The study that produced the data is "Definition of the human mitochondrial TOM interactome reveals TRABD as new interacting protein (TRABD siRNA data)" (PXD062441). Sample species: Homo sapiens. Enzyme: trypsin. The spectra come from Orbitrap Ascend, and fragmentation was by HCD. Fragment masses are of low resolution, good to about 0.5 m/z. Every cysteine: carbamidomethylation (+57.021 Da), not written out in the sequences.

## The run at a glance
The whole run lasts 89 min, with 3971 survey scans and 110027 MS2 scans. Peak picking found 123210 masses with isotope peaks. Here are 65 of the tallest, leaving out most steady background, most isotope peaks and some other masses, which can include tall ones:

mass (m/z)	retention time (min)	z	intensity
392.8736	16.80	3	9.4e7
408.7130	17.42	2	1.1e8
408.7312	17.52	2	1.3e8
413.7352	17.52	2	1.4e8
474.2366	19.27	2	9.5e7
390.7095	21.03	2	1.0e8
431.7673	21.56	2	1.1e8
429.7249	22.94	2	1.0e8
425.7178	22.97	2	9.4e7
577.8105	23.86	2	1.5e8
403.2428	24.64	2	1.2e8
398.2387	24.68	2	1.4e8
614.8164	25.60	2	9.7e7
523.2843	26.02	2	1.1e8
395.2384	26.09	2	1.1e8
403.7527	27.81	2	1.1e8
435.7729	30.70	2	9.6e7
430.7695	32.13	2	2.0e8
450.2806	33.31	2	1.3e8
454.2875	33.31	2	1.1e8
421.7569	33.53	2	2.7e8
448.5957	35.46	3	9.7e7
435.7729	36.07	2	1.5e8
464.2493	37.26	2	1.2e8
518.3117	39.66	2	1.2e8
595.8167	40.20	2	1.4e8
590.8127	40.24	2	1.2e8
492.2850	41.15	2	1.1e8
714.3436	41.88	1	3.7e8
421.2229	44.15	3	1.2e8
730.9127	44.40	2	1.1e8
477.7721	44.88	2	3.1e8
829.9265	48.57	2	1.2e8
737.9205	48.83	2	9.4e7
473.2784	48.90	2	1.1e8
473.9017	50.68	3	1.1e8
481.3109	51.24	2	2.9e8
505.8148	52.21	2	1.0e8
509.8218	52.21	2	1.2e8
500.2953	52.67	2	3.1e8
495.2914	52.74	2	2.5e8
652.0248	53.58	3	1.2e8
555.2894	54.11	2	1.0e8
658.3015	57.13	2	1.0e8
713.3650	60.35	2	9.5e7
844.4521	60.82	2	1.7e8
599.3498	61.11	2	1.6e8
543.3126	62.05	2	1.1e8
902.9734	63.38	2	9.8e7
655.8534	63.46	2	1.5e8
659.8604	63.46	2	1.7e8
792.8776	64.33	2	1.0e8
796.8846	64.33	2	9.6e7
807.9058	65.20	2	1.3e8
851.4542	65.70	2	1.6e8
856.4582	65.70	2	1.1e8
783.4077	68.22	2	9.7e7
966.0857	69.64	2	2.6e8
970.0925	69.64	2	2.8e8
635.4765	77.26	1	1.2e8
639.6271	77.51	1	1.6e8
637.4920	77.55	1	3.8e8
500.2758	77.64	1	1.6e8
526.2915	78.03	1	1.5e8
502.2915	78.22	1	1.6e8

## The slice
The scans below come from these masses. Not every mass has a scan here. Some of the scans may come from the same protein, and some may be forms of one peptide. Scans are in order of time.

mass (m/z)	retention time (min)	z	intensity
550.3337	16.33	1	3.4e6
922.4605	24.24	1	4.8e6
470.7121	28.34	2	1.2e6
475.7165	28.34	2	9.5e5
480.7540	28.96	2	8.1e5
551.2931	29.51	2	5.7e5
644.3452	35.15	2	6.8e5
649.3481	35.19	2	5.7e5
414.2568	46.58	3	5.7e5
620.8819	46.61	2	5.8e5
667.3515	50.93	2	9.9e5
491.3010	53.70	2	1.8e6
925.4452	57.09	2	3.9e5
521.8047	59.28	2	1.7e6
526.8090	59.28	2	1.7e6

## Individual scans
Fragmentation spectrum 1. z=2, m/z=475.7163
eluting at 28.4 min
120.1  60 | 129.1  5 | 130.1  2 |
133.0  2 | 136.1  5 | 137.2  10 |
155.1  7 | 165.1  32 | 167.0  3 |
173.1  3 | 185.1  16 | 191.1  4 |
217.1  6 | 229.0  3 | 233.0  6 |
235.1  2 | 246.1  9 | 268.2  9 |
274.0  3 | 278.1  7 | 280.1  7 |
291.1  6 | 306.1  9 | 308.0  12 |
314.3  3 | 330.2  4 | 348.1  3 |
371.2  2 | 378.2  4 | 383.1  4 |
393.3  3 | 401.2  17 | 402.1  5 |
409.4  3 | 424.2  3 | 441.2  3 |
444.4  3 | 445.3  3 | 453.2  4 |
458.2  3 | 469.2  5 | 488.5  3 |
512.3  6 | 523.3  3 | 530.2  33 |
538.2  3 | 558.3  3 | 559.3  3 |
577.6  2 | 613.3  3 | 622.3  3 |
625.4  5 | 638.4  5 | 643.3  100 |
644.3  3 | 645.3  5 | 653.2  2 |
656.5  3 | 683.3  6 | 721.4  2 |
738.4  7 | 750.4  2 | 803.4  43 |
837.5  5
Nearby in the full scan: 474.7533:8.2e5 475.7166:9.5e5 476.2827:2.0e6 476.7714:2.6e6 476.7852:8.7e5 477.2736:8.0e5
Top hit: FCLESER[Label:13C(6)15N(4)] (0.99)
Annotation: y1 (185.1) | a2 (280.1) | b2 (308.0) | y2 (314.3) | y3 (401.2) | y3 13C (402.1) | y4-H2O (512.3) | y4 (530.2) | y5-H2O (625.4) | y5 (643.3) | y5 13C (644.3) | y6 (803.4)

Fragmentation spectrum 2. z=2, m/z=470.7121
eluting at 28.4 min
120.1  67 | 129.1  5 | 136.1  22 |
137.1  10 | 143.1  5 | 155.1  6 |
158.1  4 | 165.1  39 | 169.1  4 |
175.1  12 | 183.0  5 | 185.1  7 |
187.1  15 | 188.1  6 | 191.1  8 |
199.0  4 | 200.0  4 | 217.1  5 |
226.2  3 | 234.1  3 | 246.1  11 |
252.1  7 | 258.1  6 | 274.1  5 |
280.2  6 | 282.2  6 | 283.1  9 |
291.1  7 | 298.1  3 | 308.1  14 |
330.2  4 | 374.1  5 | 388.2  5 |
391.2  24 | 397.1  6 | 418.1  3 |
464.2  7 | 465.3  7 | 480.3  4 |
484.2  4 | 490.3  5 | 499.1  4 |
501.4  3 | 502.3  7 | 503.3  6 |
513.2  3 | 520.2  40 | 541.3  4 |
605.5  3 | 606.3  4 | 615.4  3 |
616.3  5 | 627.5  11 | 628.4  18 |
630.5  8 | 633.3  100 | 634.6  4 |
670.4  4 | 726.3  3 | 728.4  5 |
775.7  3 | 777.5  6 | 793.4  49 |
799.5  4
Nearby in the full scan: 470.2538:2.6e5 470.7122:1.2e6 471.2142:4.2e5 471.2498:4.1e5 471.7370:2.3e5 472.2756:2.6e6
Relative to scan 1, this peptide measures about 10.01 Da lighter. Recurring here: that scan's b2. Moved by the same mass: that scan's y1 to 175.1, y3 to 391.2, y4 to 520.2, y5 to 633.3, y6 to 793.4.
Top hit: FCLESER (0.99)
Annotation: y1-NH3 (158.1) | y1 (175.1) | a2 (280.2) | b2 (308.1) | y3-NH3 (374.1) | y3 (391.2) | y4-H2O (502.3) | y4 (520.2) | y5-H2O (615.4) | y5-NH3 (616.3) | y5 (633.3) | y6 (793.4)

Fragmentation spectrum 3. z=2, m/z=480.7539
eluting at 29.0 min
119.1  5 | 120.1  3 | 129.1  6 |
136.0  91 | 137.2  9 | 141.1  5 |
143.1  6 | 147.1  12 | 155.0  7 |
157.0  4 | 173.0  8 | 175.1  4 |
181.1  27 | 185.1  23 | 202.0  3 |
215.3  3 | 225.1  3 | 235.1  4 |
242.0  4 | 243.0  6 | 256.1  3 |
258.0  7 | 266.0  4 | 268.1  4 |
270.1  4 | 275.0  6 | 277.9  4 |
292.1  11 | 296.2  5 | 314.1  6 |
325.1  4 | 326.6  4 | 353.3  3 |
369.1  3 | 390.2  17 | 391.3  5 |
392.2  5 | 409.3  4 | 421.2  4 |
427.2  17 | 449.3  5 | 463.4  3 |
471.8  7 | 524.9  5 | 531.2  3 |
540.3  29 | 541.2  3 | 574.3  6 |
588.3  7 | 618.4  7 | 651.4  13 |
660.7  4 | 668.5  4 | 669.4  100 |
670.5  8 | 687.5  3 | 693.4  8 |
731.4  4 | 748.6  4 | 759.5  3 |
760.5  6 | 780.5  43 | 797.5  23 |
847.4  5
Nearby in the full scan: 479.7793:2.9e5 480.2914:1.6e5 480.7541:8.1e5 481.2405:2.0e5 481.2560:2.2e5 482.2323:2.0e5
Top hit: YQELLER[Label:13C(6)15N(4)] (0.99)
Annotation: y1 (185.1) | b2-NH3 (275.0) | b2 (292.1) | y2-H2O (296.2) | y2 (314.1) | y6-H2O 2+ (390.2) | y3-H2O (409.3) | b3 (421.2) | y3 (427.2) | y4 (540.3) | y4 13C (541.2) | y5-H2O (651.4) | y5 (669.4) | y5 13C (670.5) | y6-NH3 (780.5) | y6 (797.5)

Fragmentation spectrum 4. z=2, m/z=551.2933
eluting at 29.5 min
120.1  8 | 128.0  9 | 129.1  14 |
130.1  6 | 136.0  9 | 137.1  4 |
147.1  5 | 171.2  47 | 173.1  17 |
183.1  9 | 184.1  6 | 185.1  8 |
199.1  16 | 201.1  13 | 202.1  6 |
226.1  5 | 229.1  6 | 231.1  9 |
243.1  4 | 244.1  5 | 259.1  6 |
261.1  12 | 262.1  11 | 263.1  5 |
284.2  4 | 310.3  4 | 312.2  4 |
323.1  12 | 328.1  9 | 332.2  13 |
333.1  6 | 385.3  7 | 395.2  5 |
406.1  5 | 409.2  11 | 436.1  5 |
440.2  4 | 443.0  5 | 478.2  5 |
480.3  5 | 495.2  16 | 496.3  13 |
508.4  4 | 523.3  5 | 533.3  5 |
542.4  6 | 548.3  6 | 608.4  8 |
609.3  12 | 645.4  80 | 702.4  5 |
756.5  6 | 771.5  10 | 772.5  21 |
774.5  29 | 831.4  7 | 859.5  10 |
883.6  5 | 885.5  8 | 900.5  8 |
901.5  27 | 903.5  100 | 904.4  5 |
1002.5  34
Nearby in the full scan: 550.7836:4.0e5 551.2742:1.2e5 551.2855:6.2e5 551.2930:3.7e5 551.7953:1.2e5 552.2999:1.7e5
Top hit: VVEEPYTVR[Label:13C(6)15N(4)] (0.99)
Annotation: imm. Y (136.0) | a2 (171.2) | y1 (185.1) | b2 (199.1) | y2 (284.2) | b3-H2O (310.3) | y5 2+ (323.1) | b3 (328.1) | y3 (385.3) | prec-H2O 2+ (542.4) | y4 (548.3) | y5 (645.4) | y6-H2O (756.5) | y6 (774.5) | y7-H2O (885.5) | y7 (903.5) | y7 13C (904.4) | y8 (1002.5)

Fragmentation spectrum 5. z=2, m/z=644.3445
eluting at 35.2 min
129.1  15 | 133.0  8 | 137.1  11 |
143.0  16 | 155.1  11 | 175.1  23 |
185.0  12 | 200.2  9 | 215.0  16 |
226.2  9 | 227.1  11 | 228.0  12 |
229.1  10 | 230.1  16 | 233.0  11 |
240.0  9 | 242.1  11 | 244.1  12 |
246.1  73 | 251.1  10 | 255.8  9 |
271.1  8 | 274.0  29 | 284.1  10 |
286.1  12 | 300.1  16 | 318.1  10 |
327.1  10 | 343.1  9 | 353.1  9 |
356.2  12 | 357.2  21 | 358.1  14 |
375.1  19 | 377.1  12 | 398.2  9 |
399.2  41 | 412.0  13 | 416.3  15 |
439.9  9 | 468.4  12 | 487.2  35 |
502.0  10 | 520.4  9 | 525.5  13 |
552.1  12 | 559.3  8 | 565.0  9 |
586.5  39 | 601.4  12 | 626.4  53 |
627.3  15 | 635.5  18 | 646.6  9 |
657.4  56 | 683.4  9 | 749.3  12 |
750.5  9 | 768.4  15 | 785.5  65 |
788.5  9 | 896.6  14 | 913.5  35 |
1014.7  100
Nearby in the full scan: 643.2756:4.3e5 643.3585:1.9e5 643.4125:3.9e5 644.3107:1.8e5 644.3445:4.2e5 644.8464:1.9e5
Top hit: CLTQQAVALQR (0.99)
Annotation: a1 (133.0) | y1 (175.1) | a2 (246.1) | b2 (274.0) | b3-H2O (357.2) | b3 (375.1) | y3-H2O (398.2) | y3-NH3 (399.2) | y3 (416.3) | y4 (487.2) | y5 (586.5) | prec-H2O 2+ (635.5) | y6 (657.4) | y7-NH3 (768.4) | y7 (785.5) | y8 (913.5) | y9 (1014.7)

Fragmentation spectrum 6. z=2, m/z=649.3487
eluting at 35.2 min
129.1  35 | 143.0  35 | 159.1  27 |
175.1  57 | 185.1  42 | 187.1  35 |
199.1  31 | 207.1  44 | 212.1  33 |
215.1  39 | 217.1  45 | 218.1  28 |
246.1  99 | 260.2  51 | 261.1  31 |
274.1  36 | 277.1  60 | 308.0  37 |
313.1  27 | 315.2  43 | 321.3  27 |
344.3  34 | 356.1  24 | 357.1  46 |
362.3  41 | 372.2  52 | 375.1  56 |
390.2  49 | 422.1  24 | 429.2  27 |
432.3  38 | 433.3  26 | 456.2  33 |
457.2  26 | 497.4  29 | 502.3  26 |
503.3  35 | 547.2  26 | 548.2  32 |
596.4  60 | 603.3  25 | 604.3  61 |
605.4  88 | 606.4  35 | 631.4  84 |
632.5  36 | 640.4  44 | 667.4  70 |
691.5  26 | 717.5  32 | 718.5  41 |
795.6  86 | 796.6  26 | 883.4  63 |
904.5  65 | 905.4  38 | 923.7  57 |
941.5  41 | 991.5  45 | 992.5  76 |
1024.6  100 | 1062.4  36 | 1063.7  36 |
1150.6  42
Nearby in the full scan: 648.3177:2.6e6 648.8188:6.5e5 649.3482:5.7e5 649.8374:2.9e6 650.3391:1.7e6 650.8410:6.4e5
Compared with scan 5, this peptide measures about 10.01 Da heavier. Recurring here: that scan's b2 and b3. Moved by the same mass: that scan's y1 to 185.1, y4 to 497.4, y5 to 596.4, y6 to 667.4, y7 to 795.6.
Top hit: CLTQQAVALQR[Label:13C(6)15N(4)] (0.99)
Annotation: y1 (185.1) | a2 (246.1) | b2 (274.1) | y2 (313.1) | b3 (375.1) | y4 (497.4) | b4 (503.3) | y5 (596.4) | a5 (603.3) | b5 (631.4) | b5 13C (632.5) | prec-H2O 2+ (640.4) | y6 (667.4) | y7 (795.6) | y7 13C (796.6) | y8 (923.7) | y9 (1024.6)

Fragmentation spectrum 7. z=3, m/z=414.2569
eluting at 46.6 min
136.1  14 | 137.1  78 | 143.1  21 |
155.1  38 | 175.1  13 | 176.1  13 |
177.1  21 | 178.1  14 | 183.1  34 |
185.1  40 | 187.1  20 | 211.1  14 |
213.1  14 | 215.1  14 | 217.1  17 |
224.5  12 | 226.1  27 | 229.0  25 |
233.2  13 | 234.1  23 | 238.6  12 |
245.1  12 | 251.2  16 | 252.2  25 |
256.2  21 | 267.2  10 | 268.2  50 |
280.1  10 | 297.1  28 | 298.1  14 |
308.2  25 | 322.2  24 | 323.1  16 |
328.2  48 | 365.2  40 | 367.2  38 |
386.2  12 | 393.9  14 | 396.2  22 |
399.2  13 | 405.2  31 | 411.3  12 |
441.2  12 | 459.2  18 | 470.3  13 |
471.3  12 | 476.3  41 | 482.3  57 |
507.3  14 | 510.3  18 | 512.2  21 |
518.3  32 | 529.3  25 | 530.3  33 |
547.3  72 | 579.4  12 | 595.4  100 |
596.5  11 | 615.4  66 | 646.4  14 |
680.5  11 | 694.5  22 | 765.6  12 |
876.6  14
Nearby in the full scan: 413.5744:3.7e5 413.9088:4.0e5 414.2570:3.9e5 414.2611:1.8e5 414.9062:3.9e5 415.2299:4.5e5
Top hit: K[Label:13C(6)15N(2)]NPQAVLDVLK[Label:13C(6)15N(2)] (0.99)
Annotation: y1-H2O (137.1) | y1 (155.1) | b2-H2O (233.2) | b2-NH3 (234.1) | b4 2+ (238.6) | b2 or y2-NH3 (251.2) | y2 (268.2) | y3 (367.2) | b4 (476.3) | y4 (482.3) | b5-H2O (529.3) | b5 (547.3) | y5 (595.4) | y5 13C (596.5) | b6 (646.4) | y6 (694.5) | y7 (765.6) | y8-NH3 (876.6)

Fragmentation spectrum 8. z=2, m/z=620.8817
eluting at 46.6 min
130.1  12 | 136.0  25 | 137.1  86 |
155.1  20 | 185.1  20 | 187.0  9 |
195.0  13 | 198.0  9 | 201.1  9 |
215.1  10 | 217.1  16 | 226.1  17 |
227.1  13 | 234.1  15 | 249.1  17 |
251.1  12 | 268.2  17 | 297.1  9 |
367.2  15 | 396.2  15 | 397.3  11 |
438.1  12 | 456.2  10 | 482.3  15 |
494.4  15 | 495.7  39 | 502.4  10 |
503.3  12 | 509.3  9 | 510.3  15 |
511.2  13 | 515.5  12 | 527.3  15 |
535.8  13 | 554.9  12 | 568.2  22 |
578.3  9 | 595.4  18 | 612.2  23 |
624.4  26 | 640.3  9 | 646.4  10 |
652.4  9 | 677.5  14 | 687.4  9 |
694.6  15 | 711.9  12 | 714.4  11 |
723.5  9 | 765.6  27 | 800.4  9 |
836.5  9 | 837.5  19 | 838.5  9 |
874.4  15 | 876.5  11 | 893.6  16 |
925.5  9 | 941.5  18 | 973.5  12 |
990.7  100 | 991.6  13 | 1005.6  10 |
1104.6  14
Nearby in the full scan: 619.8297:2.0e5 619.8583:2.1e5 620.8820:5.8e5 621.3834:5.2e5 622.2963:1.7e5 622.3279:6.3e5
The same neutral mass as scan 7, at another charge and at about the same time. The peaks in common include that scan's b6, y1, y2, y3, y4, y5, y6 and y7.
Top hit: K[Label:13C(6)15N(2)]NPQAVLDVLK[Label:13C(6)15N(2)] (0.99)
Annotation: y1-H2O (137.1) | y1 (155.1) | b2-NH3 (234.1) | b2 (251.1) | y2 (268.2) | y3 (367.2) | y4 (482.3) | y9 2+ (495.7) | y5-NH3 (578.3) | y5 (595.4) | b6 (646.4) | y6-NH3 (677.5) | y6 (694.6) | y7 (765.6) | b8 (874.4) | y8-NH3 (876.5) | y8 (893.6) | b9 (973.5) | y9 (990.7) | y9 13C (991.6) | y10 (1104.6)

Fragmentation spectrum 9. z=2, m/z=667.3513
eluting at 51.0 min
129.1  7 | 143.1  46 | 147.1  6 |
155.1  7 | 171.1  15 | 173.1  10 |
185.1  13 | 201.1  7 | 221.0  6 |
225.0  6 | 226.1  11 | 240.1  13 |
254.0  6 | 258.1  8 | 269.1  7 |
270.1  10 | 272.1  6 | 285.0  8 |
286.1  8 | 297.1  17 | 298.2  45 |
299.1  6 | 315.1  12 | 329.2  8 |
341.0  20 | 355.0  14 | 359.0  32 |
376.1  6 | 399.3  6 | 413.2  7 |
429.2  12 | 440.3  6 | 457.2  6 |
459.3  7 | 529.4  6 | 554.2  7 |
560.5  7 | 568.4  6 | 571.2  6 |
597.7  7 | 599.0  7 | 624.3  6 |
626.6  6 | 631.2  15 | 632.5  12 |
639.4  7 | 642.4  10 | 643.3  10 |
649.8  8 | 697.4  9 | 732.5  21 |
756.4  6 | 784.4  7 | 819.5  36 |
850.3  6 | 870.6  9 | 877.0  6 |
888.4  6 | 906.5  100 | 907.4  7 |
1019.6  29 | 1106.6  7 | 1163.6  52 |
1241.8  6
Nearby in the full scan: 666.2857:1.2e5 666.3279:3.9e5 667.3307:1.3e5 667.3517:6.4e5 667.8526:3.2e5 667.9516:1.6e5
Top hit: AVGSISSTAFDIR[Label:13C(6)15N(4)] (0.99)
Annotation: a2 (143.1) | b2 (171.1) | y1 (185.1) | b4-H2O (297.1) | y2 (298.2) | b4 (315.1) | y3 (413.2) | y4 (560.5) | y5 (631.2) | y6 (732.5) | b9-H2O (756.4) | y7 (819.5) | y8-H2O (888.4) | y8 (906.5) | y8 13C (907.4) | y9 (1019.6) | y10 (1106.6) | y11 (1163.6)

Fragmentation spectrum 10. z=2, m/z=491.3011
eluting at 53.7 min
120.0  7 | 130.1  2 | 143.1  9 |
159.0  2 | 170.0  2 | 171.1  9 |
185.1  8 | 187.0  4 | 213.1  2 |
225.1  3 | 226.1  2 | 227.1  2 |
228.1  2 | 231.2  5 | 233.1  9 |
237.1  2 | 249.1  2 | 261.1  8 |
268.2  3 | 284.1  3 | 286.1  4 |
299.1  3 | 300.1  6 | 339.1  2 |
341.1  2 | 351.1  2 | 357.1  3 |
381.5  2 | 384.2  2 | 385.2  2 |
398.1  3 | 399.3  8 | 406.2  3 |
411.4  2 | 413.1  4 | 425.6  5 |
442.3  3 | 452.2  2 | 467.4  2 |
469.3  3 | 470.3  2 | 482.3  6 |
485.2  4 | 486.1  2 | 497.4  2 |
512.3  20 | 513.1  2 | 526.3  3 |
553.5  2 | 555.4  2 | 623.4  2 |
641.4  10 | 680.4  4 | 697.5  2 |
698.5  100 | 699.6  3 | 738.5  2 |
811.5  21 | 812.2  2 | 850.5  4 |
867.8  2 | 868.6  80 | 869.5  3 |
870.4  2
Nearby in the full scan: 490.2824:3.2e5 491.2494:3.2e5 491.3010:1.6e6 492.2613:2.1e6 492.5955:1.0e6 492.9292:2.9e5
Top hit: IGIGELITR[Label:13C(6)15N(4)] (0.99)
Annotation: a2 (143.1) | b2 (171.1) | y1 (185.1) | y2-H2O (268.2) | b3 (284.1) | y2 (286.1) | y3 (399.3) | a5 (442.3) | prec-H2O 2+ (482.3) | y4 (512.3) | y5-H2O (623.4) | y5 (641.4) | y6-H2O (680.4) | y6 (698.5) | y6 13C (699.6) | y7 (811.5) | y8-H2O (850.5) | y8 (868.6) | y8 13C (869.5)

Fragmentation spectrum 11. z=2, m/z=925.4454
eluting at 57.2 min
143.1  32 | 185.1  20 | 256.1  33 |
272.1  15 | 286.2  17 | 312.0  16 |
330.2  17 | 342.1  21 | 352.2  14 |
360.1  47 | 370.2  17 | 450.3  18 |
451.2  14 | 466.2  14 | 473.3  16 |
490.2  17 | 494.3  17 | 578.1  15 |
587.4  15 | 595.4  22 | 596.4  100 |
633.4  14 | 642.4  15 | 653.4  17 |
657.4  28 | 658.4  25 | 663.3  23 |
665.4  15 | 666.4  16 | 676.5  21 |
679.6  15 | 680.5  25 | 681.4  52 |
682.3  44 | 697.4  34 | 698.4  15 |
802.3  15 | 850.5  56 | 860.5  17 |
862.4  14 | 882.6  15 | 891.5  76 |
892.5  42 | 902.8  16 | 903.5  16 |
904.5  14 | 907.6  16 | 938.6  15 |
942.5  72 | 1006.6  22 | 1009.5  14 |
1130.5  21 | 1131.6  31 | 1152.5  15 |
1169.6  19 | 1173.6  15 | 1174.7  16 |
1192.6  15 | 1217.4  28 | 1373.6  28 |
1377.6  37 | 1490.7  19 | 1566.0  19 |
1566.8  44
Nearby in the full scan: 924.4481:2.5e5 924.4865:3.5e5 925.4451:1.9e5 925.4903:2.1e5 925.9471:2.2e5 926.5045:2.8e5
Top hit: LTDFGFCAQITPEQSK[Label:13C(6)15N(2)] (0.99)
Annotation: b3-H2O (312.0) | b3 (330.2) | y3-H2O (352.2) | y3 (370.2) | y5 (596.4) | a6 (653.4) | b6-H2O (663.3) | b6 (681.4) | y6 (697.4) | y6 13C (698.4) | y8 (938.6) | y9 (1009.5) | y10-NH3 (1152.5) | y10 (1169.6) | y12 (1373.6)

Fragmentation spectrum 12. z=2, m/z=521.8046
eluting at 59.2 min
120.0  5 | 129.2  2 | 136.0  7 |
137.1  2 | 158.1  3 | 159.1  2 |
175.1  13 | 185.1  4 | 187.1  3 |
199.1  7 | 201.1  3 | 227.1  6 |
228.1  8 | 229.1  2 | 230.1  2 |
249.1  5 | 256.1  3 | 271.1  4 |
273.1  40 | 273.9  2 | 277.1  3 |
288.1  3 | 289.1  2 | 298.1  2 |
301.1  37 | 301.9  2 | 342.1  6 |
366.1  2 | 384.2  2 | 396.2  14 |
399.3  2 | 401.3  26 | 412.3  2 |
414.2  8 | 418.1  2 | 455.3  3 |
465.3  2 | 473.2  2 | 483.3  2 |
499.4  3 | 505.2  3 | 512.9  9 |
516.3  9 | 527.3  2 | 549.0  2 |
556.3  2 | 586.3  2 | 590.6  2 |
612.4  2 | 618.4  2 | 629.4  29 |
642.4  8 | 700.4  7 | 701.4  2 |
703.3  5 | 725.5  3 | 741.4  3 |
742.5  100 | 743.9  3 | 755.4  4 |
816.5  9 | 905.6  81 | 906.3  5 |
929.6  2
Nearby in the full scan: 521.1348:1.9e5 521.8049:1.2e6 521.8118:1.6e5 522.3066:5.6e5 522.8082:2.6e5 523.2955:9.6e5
Top hit: HYILDLLR (0.99)
Annotation: imm. Y (136.0) | y1-NH3 (158.1) | y1 (175.1) | y2-NH3 (271.1) | a2 (273.1) | y2 (288.1) | b2 (301.1) | y3-NH3 (384.2) | b3-H2O (396.2) | y3 (401.3) | b3 (414.2) | prec-H2O 2+ (512.9) | y4 (516.3) | b4 (527.3) | y5 (629.4) | b5 (642.4) | y6-NH3 (725.5) | y6 (742.5) | b6 (755.4) | y7 (905.6)

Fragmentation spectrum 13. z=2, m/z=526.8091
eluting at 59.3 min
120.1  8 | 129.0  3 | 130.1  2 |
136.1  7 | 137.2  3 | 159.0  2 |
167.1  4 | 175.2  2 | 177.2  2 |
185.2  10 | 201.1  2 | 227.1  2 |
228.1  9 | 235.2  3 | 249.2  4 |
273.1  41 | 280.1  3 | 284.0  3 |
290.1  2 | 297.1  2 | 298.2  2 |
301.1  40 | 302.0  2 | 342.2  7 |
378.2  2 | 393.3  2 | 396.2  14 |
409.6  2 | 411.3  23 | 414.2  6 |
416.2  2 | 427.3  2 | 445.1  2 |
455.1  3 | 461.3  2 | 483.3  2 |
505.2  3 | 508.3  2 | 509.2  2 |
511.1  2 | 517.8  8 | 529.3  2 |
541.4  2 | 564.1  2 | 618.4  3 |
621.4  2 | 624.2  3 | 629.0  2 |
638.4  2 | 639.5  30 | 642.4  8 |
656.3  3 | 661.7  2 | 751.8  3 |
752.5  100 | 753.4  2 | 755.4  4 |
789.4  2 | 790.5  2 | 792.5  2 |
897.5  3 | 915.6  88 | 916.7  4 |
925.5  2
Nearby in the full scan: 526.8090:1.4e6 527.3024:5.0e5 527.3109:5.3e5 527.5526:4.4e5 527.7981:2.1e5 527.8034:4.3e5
Against scan 12, this peptide measures about 10.01 Da heavier. Shared peaks include that scan's b2, b3, b5 and b6. Shifted by that mass: scan 12's y1 to 185.2, y2 to 298.2, y3 to 411.3, y5 to 639.5, y6 to 752.5.
Top hit: HYILDLLR[Label:13C(6)15N(4)] (0.99)
Annotation: imm. Y (136.1) | y1-H2O (167.1) | y1 (185.2) | a2 (273.1) | y2-H2O (280.1) | y2 (298.2) | b2 (301.1) | b3-H2O (396.2) | y3 (411.3) | b3 (414.2) | prec-H2O 2+ (517.8) | y5 (639.5) | b5 (642.4) | y6 (752.5) | y6 13C (753.4) | b6 (755.4) | y7-H2O (897.5) | y7 (915.6) | y7 13C (916.7)

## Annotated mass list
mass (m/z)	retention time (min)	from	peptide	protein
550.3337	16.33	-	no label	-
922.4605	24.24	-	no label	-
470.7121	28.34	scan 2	FCLESER	PAIP1
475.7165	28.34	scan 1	FCLESER[Label:13C(6)15N(4)]	PAIP1
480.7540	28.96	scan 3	YQELLER[Label:13C(6)15N(4)]	PAIP1
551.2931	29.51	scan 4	VVEEPYTVR[Label:13C(6)15N(4)]	CLUH
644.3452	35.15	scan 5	CLTQQAVALQR	CLUH
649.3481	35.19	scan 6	CLTQQAVALQR[Label:13C(6)15N(4)]	CLUH
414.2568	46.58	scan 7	K[Label:13C(6)15N(2)]NPQAVLDVLK[Label:13C(6)15N(2)]	PAK2 (or a close relative)
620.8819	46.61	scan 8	K[Label:13C(6)15N(2)]NPQAVLDVLK[Label:13C(6)15N(2)]	PAK2 (or a close relative)
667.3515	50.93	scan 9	AVGSISSTAFDIR[Label:13C(6)15N(4)]	CLUH
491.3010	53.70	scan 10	IGIGELITR[Label:13C(6)15N(4)]	CLUH
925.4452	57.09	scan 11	LTDFGFCAQITPEQSK[Label:13C(6)15N(2)]	PAK2 (or a close relative)
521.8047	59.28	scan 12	HYILDLLR	CLUH
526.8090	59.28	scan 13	HYILDLLR[Label:13C(6)15N(4)]	CLUH

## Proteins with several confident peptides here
- Scans 1, 2 and 3: 2 peptides of Polyadenylate-binding protein-interacting protein 1 (PAIP1, Q9H074). These scans cover residues 423-429 and 469-475 of its 479 residues.
- Scans 4, 5, 6, 9, 10, 12 and 13: 5 peptides of Clustered mitochondria protein homolog (CLUH, O75153). These scans cover residues 118-126, 561-568, 704-716, 811-819 and 1196-1206 of its 1309 residues.
- Scans 7, 8 and 11: 2 peptides of Serine/threonine-protein kinase PAK 2 (PAK2, Q13177). These scans cover residues 118-128 and 384-399 of its 524 residues. Each could also come from a close relative.